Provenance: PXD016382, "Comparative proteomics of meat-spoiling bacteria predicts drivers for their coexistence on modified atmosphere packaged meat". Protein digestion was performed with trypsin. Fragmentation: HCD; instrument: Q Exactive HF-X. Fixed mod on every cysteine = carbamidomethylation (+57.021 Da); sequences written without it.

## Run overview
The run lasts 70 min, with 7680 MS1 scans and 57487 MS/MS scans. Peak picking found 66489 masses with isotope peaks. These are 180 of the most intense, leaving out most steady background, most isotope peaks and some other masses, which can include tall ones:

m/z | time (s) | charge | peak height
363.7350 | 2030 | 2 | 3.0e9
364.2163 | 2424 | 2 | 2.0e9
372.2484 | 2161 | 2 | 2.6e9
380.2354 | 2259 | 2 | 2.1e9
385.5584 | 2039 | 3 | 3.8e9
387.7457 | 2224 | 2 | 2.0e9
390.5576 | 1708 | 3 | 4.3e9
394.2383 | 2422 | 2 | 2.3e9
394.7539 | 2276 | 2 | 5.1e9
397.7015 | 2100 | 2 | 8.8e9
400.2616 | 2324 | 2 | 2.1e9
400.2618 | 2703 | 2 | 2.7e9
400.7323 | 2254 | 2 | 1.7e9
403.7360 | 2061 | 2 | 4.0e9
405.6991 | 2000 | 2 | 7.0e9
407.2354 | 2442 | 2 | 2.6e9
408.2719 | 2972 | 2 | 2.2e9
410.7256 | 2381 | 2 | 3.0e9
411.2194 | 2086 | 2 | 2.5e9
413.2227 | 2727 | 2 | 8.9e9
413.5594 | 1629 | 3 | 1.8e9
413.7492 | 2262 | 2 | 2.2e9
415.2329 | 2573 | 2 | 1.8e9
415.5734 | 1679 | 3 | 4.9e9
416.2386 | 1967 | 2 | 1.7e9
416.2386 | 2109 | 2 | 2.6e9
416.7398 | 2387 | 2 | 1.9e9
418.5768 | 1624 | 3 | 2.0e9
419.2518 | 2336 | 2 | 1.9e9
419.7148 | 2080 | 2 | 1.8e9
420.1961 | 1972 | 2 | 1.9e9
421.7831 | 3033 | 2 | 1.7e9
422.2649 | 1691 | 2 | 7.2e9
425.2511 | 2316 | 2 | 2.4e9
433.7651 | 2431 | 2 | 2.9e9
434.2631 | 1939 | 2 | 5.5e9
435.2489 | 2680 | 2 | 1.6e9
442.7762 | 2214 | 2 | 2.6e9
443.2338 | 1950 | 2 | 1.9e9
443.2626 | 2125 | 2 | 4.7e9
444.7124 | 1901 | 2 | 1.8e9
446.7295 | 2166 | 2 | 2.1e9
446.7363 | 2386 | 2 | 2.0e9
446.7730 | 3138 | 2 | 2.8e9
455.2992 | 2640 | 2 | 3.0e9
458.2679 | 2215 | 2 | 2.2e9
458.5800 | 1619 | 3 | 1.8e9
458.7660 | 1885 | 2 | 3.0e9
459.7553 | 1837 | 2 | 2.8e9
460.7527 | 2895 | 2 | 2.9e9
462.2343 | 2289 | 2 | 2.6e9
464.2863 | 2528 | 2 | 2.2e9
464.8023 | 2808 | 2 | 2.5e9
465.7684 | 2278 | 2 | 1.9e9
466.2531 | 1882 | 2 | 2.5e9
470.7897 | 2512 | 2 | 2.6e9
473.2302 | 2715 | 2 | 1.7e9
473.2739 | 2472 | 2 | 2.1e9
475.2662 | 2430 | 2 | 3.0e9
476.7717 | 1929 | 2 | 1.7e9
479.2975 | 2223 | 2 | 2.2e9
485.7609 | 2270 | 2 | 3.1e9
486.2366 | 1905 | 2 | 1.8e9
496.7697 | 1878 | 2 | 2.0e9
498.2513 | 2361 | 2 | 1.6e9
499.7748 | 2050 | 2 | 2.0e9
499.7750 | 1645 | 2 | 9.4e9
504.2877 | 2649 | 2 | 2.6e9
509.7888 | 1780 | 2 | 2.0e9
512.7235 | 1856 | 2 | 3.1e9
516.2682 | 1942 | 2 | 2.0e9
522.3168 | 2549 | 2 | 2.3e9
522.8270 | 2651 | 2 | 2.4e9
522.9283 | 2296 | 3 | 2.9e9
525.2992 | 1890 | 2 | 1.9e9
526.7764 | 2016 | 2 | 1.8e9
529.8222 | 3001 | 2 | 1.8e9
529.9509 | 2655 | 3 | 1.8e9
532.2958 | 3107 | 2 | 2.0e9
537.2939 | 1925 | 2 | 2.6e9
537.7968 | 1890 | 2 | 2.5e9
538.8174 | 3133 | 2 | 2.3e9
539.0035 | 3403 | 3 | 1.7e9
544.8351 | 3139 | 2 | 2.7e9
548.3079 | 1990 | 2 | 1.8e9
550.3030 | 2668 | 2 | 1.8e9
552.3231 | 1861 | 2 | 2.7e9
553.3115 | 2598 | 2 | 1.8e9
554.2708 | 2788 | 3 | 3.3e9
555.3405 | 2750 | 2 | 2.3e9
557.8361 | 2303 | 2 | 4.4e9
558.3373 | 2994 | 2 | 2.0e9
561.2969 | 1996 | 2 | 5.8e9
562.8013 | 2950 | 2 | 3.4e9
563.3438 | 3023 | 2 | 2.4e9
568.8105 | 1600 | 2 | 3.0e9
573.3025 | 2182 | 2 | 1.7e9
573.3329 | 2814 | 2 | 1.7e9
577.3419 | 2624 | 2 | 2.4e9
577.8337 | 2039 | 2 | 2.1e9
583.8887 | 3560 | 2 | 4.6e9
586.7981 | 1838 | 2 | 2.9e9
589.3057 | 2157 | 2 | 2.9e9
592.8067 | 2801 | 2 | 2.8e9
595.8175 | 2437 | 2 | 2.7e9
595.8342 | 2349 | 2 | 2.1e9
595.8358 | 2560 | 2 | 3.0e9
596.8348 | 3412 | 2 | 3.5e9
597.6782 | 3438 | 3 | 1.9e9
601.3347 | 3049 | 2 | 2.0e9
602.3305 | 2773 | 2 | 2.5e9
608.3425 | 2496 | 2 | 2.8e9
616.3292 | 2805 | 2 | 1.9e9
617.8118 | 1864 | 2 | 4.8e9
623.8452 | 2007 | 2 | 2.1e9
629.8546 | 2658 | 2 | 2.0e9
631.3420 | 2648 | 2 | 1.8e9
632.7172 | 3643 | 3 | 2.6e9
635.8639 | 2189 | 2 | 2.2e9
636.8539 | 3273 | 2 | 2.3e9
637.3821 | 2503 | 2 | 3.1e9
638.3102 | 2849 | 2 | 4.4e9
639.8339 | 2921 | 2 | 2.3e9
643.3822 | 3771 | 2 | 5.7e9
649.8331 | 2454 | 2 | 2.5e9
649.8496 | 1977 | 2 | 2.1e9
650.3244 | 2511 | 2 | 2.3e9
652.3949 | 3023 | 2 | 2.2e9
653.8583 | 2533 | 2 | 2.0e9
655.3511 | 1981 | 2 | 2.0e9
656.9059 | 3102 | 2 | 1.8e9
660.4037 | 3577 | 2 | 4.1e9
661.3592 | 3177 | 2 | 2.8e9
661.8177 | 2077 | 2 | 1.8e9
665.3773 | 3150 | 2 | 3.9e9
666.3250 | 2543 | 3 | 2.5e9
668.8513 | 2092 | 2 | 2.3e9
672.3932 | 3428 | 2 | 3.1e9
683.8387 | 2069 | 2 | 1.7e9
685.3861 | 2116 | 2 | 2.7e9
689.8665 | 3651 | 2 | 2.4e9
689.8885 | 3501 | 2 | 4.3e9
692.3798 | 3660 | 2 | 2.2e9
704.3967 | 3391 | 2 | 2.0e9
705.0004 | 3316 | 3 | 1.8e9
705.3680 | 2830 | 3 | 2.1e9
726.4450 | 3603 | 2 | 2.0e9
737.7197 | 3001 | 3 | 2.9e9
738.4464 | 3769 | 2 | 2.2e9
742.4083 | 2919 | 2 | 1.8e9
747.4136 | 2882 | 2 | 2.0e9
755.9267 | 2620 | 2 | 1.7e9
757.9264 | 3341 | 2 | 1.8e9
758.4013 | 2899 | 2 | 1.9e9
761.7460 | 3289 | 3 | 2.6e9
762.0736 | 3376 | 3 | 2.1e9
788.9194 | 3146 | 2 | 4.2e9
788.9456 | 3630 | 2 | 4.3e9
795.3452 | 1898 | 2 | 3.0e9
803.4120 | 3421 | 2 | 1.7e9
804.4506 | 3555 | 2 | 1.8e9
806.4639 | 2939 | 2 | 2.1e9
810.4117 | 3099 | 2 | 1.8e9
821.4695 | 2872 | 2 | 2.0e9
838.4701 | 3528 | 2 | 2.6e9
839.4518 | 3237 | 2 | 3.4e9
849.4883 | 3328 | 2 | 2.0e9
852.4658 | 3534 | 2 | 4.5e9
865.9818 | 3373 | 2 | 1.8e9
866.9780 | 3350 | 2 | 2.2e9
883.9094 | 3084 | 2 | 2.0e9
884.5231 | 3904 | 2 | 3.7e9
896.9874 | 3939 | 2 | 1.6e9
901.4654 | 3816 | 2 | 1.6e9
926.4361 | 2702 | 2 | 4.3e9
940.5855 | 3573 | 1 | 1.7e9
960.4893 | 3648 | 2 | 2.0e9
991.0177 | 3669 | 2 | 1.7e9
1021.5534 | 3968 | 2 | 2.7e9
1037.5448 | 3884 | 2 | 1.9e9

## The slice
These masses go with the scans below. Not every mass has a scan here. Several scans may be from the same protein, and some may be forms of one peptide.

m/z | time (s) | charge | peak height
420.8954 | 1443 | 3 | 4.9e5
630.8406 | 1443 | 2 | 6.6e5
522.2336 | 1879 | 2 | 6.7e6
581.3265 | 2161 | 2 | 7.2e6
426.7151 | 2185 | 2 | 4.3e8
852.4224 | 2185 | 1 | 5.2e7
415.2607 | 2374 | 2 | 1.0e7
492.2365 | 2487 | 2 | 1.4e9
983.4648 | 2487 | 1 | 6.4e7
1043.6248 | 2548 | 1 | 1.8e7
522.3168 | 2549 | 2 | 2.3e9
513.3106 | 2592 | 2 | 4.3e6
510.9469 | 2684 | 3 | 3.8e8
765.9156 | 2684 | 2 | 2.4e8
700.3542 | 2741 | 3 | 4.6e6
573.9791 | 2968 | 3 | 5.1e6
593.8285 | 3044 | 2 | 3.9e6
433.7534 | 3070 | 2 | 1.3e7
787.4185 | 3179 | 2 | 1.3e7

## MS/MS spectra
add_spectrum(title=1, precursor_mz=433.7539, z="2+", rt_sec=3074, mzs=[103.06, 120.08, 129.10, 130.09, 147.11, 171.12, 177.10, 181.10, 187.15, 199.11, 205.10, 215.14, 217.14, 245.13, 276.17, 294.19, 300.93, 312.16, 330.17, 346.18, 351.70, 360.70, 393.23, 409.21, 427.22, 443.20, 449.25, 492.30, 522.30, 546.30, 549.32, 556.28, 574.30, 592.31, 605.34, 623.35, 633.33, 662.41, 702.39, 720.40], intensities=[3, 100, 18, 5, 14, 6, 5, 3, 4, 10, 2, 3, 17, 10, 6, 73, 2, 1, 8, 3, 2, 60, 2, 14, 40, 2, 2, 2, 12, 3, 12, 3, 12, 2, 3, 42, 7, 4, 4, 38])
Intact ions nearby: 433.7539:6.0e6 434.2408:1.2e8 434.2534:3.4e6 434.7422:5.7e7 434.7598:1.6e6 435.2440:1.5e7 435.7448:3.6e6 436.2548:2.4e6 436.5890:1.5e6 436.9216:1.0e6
Potential peptides:
- GFIGVAFR 0.95
Protein: 3-keto-disaccharide hydrolase domain-containing protein (CNY62_00800, A0A291KJ21)
Interpreted peaks: 120.08 [immonium F], 177.10 [a2], 205.10 [b2], 393.23 [y3], 492.30 [y4], 549.32 [y5], 662.41 [y6]
Probably mixed in: FPTIDFK (2+, m/z 434.24): 147.11 [y1], 245.13 [b2], 294.19 [y2], 346.18 [b3], 409.21 [y3], 522.30 [y4], 574.30 [b5], 623.35 [y5], 720.40 [y6]

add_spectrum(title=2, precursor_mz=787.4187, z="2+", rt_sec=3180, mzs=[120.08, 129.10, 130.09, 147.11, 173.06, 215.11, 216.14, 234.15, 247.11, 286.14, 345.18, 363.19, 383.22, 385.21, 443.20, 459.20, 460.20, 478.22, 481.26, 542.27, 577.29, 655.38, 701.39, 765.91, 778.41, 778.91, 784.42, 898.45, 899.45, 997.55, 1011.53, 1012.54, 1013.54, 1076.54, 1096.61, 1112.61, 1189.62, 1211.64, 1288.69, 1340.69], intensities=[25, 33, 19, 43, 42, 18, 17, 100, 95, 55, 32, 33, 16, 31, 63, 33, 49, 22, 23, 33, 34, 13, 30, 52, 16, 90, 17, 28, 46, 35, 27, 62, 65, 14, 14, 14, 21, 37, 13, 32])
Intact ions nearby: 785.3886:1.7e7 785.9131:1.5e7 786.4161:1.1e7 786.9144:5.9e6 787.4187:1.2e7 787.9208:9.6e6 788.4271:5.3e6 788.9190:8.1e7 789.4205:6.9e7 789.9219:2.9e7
Potential peptides:
- [+43.0058]-EIVIDRLDVDESK 0.90
Protein: Acyl carrier protein (acpA, A0A1D2KVW7)
Interpreted peaks: 129.10 [y1-H2O], 130.09 [y1-NH3], 147.11 [y1], 173.06 [b1], 215.11 [int. DV], 216.14 [y2-H2O], 234.15 [y2], 286.14 [b2], 345.18 [y3-H2O], 363.19 [y3], 385.21 [b3], 478.22 [y4], 481.26 [y8++], 577.29 [y5], 701.39 [y12++], 778.41 [p-H2O++], 778.91 [p-NH3++], 997.55 [b8], 1076.54 [y9], 1096.61 [b9], 1189.62 [y10], 1211.64 [b10], 1288.69 [y11], 1340.69 [b11]

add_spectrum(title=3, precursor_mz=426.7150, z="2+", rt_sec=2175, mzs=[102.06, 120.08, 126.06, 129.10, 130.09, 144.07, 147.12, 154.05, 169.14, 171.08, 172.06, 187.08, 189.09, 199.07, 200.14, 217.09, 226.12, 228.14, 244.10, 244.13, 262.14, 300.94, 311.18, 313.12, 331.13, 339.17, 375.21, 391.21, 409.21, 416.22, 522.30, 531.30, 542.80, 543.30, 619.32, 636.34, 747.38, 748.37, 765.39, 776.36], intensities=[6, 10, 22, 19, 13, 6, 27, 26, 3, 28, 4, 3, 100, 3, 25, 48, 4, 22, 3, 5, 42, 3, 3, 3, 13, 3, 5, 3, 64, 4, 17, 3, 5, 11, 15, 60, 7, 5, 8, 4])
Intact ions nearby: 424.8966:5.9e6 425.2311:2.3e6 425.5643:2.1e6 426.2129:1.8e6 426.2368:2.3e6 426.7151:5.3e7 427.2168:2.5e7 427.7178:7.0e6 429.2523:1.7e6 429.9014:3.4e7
Potential peptides:
- SENIFDK 0.99
Protein: Acyl carrier protein (acpA, A0A1D2KVW7)
Interpreted peaks: 102.06 [immonium E], 120.08 [immonium F], 129.10 [y1-H2O], 130.09 [y1-NH3], 147.12 [y1], 189.09 [a2], 199.07 [b2-H2O], 200.14 [int. NI-CO], 217.09 [b2], 228.14 [int. NI], 244.10 [int. EN], 244.13 [y2-H2O], 262.14 [y2], 313.12 [b3-H2O], 331.13 [b3], 375.21 [int. NIF], 391.21 [y3-H2O], 409.21 [y3], 522.30 [y4], 619.32 [y5-NH3], 636.34 [y5], 747.38 [y6-H2O], 765.39 [y6]

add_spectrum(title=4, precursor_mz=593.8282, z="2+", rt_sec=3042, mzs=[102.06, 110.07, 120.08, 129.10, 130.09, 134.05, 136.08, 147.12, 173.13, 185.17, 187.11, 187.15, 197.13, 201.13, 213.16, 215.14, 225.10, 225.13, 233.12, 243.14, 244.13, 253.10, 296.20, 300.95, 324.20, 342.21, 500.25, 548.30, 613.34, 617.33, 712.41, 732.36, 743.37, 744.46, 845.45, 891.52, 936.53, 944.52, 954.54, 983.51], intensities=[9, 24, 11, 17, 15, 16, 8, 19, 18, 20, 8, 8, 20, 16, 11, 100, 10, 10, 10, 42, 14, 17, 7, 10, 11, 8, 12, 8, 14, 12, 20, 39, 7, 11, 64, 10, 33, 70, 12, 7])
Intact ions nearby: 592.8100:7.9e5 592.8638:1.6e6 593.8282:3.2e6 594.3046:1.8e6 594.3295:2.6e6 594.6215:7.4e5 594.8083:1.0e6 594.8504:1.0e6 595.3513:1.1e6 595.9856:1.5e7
Potential peptides:
- EIVIDRLDVD 0.99
Protein: Acyl carrier protein (acpA, A0A1D2KVW7)
Interpreted peaks: 102.06 [a1], 134.05 [y1], 185.17 [int. IV-CO], 213.16 [int. IV], 215.14 [a2], 225.13 [b2-H2O], 233.12 [y2], 243.14 [b2], 324.20 [b3-H2O], 342.21 [b3], 500.25 [int. DRLD], 617.33 [y5], 732.36 [y6], 845.45 [y7], 936.53 [b8-H2O], 944.52 [y8], 954.54 [b8]

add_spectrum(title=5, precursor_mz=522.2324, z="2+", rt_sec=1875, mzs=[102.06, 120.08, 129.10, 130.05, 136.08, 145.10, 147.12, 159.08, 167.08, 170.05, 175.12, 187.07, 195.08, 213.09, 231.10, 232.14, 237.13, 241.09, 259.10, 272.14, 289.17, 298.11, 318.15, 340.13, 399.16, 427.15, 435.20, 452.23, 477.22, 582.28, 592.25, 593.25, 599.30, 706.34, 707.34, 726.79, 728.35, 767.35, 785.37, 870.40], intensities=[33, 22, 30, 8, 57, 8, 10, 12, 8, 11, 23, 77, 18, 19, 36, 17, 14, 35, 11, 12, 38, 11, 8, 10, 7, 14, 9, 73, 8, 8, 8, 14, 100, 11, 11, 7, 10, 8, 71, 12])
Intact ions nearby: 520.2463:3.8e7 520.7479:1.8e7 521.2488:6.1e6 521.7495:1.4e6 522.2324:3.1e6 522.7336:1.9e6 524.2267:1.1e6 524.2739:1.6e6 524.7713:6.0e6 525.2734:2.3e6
Potential peptides:
- EEGEFYNR 0.99
Protein: Carbon-nitrogen family hydrolase (CNY62_01700, A0A1D2L762)
Interpreted peaks: 102.06 [a1], 120.08 [immonium F], 136.08 [immonium Y], 159.08 [int. EG-CO], 175.12 [y1], 187.07 [int. EG], 231.10 [a2], 241.09 [b2-H2O], 259.10 [b2], 272.14 [y2-NH3], 289.17 [y2], 298.11 [b3-H2O], 427.15 [b4-H2O], 435.20 [y3-NH3], 452.23 [y3], 582.28 [y4-NH3], 599.30 [y4], 728.35 [y5], 767.35 [y6-H2O], 785.37 [y6]

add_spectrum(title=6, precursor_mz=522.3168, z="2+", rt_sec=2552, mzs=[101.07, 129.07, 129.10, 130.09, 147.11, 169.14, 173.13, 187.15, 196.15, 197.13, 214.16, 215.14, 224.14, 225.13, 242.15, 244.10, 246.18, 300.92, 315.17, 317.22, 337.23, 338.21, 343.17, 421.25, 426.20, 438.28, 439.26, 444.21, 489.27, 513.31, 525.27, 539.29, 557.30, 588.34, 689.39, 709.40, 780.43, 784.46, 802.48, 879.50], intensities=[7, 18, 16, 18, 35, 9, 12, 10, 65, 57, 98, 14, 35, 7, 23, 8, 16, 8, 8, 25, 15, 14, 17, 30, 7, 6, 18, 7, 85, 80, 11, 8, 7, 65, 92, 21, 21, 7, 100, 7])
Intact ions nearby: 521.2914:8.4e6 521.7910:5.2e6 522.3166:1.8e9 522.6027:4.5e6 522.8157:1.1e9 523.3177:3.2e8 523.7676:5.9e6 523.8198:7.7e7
Potential peptides:
- QILTVGDAVK 0.99
Protein: Acyl carrier protein (acpA, A0A1D2KVW7)
Interpreted peaks: 101.07 [a1], 129.10 [y1-H2O], 130.09 [y1-NH3], 147.11 [y1], 187.15 [int. LT-CO], 197.13 [int. LT-H2O], 214.16 [a2], 215.14 [int. LT], 224.14 [b2-H2O], 225.13 [b2-NH3], 242.15 [b2], 244.10 [int. GDA], 246.18 [y2], 317.22 [y3], 337.23 [b3-H2O], 338.21 [b3-NH3], 343.17 [int. VGDA], 438.28 [b4-H2O], 439.26 [b4-NH3], 489.27 [y5], 513.31 [p-H2O++], 588.34 [y6], 689.39 [y7], 709.40 [b7-H2O], 780.43 [b8-H2O], 784.46 [y8-H2O], 802.48 [y8], 879.50 [b9-H2O]

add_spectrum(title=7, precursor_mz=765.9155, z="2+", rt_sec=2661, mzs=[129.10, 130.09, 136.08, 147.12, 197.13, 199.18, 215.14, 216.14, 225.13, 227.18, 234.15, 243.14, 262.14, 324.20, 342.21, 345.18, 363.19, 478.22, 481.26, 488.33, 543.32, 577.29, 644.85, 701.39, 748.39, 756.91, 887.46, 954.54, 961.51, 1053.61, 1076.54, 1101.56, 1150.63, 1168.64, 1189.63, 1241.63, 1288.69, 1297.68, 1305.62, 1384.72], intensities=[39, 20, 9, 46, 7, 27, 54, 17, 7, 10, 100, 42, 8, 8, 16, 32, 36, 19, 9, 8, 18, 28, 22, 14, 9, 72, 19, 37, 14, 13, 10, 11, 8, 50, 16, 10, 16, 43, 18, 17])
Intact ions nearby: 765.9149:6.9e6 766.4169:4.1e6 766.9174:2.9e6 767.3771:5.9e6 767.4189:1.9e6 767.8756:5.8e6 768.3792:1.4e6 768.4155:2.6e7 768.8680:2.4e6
Against scan 2, this peptide measures about 43.01 Da lighter. Shared peaks include scan 2's y3, y4, y5, y8++, y9, y10, y11 and y12++. Shifted by that mass: scan 2's b2 to 243.14, b3 to 342.21, b8 to 954.54, b9 to 1053.61, b10 to 1168.64.
Potential peptides:
- EIVIDRLDVDESK 0.99
Protein: Acyl carrier protein (acpA, A0A1D2KVW7)
Interpreted peaks: 129.10 [y1-H2O], 130.09 [y1-NH3], 147.12 [y1], 215.14 [a2], 216.14 [y2-H2O], 225.13 [b2-H2O], 234.15 [y2], 243.14 [b2], 324.20 [b3-H2O], 342.21 [b3], 345.18 [y3-H2O], 363.19 [y3], 478.22 [y4], 481.26 [y8++], 577.29 [y5], 644.85 [y11++], 701.39 [y12++], 756.91 [p-H2O++], 954.54 [b8], 961.51 [y8], 1053.61 [b9], 1076.54 [y9], 1150.63 [b10-H2O], 1168.64 [b10], 1189.63 [y10], 1288.69 [y11], 1297.68 [b11], 1384.72 [b12]

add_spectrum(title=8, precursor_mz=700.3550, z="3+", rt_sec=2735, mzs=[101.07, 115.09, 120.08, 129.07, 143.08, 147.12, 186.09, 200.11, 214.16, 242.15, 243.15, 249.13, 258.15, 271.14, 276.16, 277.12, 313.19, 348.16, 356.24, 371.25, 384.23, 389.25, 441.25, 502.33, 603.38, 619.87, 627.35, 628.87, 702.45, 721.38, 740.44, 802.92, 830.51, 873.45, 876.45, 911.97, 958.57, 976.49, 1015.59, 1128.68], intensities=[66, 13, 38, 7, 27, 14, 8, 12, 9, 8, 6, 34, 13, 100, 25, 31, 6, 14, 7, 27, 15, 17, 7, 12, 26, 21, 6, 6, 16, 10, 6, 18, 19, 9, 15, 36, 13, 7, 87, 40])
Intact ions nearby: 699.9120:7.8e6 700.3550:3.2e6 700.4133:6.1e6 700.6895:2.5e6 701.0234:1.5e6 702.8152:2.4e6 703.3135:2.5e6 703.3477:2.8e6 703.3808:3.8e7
Potential peptides:
- FEAFYVRPTN[+0.9840]GQTTDPVR 0.85
Protein: 3-keto-disaccharide hydrolase domain-containing protein (CNY62_00800, A0A291KJ21)
Interpreted peaks: 101.07 [immonium Q], 120.08 [immonium F], 249.13 [a2], 277.12 [b2], 348.16 [b3], 371.25 [y3], 721.38 [y13++], 802.92 [y14++], 873.45 [y8], 876.45 [y15++], 911.97 [y16++], 976.49 [y17++]

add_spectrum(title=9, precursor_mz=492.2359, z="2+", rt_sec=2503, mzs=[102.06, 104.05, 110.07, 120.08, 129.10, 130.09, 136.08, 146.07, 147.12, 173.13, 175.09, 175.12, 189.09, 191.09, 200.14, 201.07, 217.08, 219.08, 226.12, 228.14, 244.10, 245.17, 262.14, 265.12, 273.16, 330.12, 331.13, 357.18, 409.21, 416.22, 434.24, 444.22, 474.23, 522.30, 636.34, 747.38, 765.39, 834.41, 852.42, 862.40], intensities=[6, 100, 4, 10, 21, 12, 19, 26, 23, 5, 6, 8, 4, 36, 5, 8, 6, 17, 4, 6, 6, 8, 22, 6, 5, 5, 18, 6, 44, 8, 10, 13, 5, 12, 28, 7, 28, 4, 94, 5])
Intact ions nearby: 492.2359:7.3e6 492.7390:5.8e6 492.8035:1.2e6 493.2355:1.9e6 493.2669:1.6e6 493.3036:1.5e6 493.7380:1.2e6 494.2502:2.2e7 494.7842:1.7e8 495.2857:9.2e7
Compared with scan 3, this peptide measures about 131.04 Da heavier. The peaks in common include scan 3's y1, y2, y3, y4, y5 and y6.
Potential peptides:
- MSENIFDK 0.99
Protein: Acyl carrier protein (acpA, A0A1D2KVW7)
Interpreted peaks: 102.06 [immonium E], 104.05 [immonium M], 120.08 [immonium F], 129.10 [y1-H2O], 130.09 [y1-NH3], 147.12 [y1], 189.09 [int. SE-CO], 191.09 [a2], 200.14 [int. NI-CO], 201.07 [b2-H2O], 217.08 [int. SE], 219.08 [b2], 228.14 [int. NI], 244.10 [int. EN], 262.14 [y2], 330.12 [b3-H2O], 331.13 [int. SEN], 357.18 [int. ENI], 409.21 [y3], 444.22 [int. SENI], 522.30 [y4], 636.34 [y5], 747.38 [y6-H2O], 765.39 [y6], 834.41 [y7-H2O], 852.42 [y7]

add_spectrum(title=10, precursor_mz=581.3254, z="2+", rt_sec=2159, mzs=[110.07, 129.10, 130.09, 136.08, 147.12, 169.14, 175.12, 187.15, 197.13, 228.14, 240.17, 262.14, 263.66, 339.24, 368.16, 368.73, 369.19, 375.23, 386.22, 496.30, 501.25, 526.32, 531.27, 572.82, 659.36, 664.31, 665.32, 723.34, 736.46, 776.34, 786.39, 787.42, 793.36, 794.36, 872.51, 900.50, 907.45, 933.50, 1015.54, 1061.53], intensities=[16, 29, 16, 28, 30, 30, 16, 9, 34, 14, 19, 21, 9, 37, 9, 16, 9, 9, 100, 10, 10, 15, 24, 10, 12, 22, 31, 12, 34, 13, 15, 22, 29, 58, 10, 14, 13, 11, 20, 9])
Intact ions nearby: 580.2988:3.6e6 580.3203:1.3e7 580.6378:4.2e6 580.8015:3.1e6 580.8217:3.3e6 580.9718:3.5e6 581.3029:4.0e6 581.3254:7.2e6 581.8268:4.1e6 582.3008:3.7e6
Potential peptides:
- RPELYQLDK 0.99
Protein: Carbon-nitrogen family hydrolase (CNY62_01700, A0A1D2L762)
Interpreted peaks: 129.10 [y1-H2O], 130.09 [y1-NH3], 136.08 [immonium Y], 147.12 [y1], 262.14 [y2], 375.23 [y3], 496.30 [b4], 572.82 [p-NH3++], 659.36 [b5], 787.42 [b6], 872.51 [a7], 900.50 [b7], 1015.54 [b8]

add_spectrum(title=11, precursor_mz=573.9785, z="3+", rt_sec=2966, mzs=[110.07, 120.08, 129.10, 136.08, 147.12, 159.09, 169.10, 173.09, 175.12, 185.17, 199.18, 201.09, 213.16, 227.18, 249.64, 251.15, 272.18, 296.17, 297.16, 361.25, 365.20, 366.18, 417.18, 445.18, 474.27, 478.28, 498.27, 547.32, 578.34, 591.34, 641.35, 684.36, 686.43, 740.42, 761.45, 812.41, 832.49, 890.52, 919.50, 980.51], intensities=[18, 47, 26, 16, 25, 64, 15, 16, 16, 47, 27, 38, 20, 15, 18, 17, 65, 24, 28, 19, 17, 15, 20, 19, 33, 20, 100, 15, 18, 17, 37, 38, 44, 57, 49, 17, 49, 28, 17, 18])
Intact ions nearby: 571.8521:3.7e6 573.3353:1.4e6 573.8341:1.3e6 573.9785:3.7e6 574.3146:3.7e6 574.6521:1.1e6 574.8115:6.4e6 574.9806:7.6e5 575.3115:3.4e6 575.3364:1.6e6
Potential peptides:
- GAHVLYVPAQWPEPR 0.99
Protein: Carbon-nitrogen family hydrolase (CNY62_01700, A0A1D2L762)
Interpreted peaks: 110.07 [immonium H], 136.08 [immonium Y], 159.09 [immonium W], 169.10 [int. PA], 175.12 [y1], 185.17 [int. VL-CO], 213.16 [int. VL], 249.64 [y4++], 272.18 [y2], 297.16 [int. PAQ], 365.20 [b4], 478.28 [b5], 498.27 [y4], 641.35 [b6], 684.36 [y5], 740.42 [b7], 812.41 [y6], 980.51 [y8]
Probably mixed in: EAIAGLTETLK (2+, m/z 573.34): 147.12 [y1], 201.09 [b2], 361.25 [y3], 591.34 [y5], 761.45 [y7], 832.49 [y8]

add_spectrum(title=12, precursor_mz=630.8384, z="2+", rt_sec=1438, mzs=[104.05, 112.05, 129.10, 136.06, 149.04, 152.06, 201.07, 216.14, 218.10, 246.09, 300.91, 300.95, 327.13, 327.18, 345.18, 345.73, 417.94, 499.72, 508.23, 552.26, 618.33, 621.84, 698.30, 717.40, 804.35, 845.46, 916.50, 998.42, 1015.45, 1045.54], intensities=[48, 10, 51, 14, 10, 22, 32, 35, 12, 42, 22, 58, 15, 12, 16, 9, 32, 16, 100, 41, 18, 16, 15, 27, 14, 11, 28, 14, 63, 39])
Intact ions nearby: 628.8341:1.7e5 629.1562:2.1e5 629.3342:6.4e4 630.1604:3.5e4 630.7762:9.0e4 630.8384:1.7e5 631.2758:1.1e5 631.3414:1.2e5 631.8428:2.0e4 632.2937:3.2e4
Potential peptides:
- SKEAQVSEQVR 0.99
Protein: MarR family transcriptional regulator (CNY62_00785, A0A1D2KIB3)
Interpreted peaks: 216.14 [b2], 345.18 [b3], 618.33 [y5], 621.84 [p-H2O++], 717.40 [y6], 845.46 [y7], 916.50 [y8], 1045.54 [y9]

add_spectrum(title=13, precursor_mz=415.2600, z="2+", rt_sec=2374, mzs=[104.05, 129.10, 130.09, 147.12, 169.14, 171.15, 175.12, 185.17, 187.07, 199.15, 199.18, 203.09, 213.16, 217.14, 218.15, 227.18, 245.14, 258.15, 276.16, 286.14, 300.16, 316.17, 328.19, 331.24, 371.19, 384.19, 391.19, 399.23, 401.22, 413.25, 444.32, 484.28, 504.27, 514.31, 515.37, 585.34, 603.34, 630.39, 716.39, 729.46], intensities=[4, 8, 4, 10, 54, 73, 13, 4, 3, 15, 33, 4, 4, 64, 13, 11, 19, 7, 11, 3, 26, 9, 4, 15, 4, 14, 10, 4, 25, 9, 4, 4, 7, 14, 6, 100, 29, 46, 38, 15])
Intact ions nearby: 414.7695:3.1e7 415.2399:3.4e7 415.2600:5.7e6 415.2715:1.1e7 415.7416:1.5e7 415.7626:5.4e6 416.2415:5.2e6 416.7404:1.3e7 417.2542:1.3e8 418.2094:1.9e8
Potential peptides:
- IIVIDEK 0.99
Protein: 3-keto-disaccharide hydrolase domain-containing protein (CNY62_00800, A0A291KJ21)
Interpreted peaks: 129.10 [y1-H2O], 130.09 [y1-NH3], 147.12 [y1], 199.18 [a2], 227.18 [b2], 258.15 [y2-H2O], 276.16 [y2], 391.19 [y3], 504.27 [y4], 603.34 [y5]
Probably mixed in: VVDALIAK (2+, m/z 414.77): 199.15 [b2], 218.15 [y2], 331.24 [y3], 444.32 [y4], 630.39 [y6], 729.46 [y7]

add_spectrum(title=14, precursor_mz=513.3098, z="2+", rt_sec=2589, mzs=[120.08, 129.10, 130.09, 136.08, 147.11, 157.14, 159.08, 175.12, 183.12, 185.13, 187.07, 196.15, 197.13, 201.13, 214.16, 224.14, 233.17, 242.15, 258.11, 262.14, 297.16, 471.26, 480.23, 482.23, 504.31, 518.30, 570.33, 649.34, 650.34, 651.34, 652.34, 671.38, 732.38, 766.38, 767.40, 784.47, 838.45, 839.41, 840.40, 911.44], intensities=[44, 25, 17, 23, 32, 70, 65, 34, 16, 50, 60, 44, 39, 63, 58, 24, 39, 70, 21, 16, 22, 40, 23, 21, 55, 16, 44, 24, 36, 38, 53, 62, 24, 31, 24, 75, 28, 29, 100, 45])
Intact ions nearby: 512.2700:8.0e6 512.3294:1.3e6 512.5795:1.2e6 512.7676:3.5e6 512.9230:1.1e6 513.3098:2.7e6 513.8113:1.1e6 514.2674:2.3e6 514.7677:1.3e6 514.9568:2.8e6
Relative to scan 6, the neutral mass is about 18.01 Da lighter. The peaks in common include scan 6's b2 and y1. Moved by the same mass: that scan's y5 to 471.26, y6 to 570.33, y7 to 671.38, y8 to 784.47.
Potential peptides:
- QILTVGD[-18.0106]AVK 0.85
Protein: Acyl carrier protein (acpA, A0A1D2KVW7)
Interpreted peaks: 129.10 [y1-H2O], 130.09 [y1-NH3], 147.11 [y1], 214.16 [a2], 224.14 [b2-H2O], 242.15 [b2], 471.26 [y5], 504.31 [p-H2O++], 570.33 [y6], 671.38 [y7], 784.47 [y8]

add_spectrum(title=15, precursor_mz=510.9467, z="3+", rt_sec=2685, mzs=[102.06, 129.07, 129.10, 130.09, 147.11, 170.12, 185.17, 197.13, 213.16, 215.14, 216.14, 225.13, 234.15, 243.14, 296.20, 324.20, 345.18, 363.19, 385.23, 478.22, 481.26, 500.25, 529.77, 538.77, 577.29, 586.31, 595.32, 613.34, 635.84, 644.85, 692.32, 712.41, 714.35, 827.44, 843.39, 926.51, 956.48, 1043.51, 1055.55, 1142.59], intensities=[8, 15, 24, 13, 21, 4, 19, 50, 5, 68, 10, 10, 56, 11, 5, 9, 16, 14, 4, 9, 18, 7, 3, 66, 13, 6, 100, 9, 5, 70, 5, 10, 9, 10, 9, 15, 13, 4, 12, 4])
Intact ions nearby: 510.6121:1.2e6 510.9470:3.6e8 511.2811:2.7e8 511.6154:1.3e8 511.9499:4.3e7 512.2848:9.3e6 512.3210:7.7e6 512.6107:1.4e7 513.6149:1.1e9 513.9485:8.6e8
Same neutral mass as scan 7, at another charge and at about the same time. Shared peaks include scan 7's b2, y1, y2, y3, y4, y5, y8++ and y11++.
Potential peptides:
- EIVIDRLDVDESK 0.99
Protein: Acyl carrier protein (acpA, A0A1D2KVW7)
Interpreted peaks: 102.06 [a1], 129.10 [y1-H2O], 130.09 [y1-NH3], 147.11 [y1], 185.17 [int. IV-CO], 213.16 [int. IV], 215.14 [a2], 216.14 [y2-H2O], 225.13 [b2-H2O], 234.15 [y2], 243.14 [b2], 324.20 [b3-H2O], 345.18 [y3-H2O], 363.19 [y3], 385.23 [int. IDR], 478.22 [y4], 481.26 [y8++], 500.25 [int. DRLD], 529.77 [y9-H2O++], 538.77 [y9++], 577.29 [y5], 586.31 [y10-H2O++], 595.32 [y10++], 635.84 [y11-H2O++], 644.85 [y11++], 692.32 [y6]

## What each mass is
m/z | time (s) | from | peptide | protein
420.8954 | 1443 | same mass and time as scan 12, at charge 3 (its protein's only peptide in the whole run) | SKEAQVSEQVR | MarR family transcriptional regulator (A0A1D2KIB3) (rests on one peptide)
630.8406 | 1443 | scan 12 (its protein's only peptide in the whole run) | SKEAQVSEQVR | MarR family transcriptional regulator (A0A1D2KIB3) (rests on one peptide)
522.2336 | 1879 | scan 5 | EEGEFYNR | Carbon-nitrogen family hydrolase (A0A1D2L762)
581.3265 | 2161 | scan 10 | RPELYQLDK | Carbon-nitrogen family hydrolase (A0A1D2L762)
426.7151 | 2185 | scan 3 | SENIFDK | acpA
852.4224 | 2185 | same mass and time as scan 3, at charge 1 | SENIFDK | acpA
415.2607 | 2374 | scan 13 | IIVIDEK | 3-keto-disaccharide hydrolase domain-containing protein (A0A291KJ21)
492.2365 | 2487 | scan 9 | MSENIFDK | acpA
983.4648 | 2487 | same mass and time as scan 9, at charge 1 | MSENIFDK | acpA
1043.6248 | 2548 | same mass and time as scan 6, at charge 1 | QILTVGDAVK | acpA
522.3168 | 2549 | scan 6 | QILTVGDAVK | acpA
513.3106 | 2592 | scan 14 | QILTVGD[-18.0106]AVK | acpA
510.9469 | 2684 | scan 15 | EIVIDRLDVDESK | acpA
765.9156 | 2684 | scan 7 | EIVIDRLDVDESK | acpA
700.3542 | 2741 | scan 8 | FEAFYVRPTN[+0.9840]GQTTDPVR | 3-keto-disaccharide hydrolase domain-containing protein (A0A291KJ21)
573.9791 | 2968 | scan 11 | GAHVLYVPAQWPEPR | Carbon-nitrogen family hydrolase (A0A1D2L762)
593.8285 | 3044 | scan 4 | EIVIDRLDVD | acpA
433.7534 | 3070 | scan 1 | GFIGVAFR | 3-keto-disaccharide hydrolase domain-containing protein (A0A291KJ21)
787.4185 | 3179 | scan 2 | [+43.0058]-EIVIDRLDVDESK | acpA

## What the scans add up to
- Scans 1, 8 and 13: 3 peptides of 3-keto-disaccharide hydrolase domain-containing protein (CNY62_00800, A0A291KJ21). These scans cover residues 68-75, 83-100 and 142-148 of its 197 residues.
- Scans 2, 3, 4, 6, 7, 9, 14 and 15: 5 peptides of Acyl carrier protein (acpA, A0A1D2KVW7). These scans cover residues 1-8, 11-23 and 63-72 of its 78 residues.
- Scans 5, 10 and 11: 3 peptides of Carbon-nitrogen family hydrolase (CNY62_01700, A0A1D2L762). These scans cover residues 87-94, 160-174 and 254-262 of its 262 residues.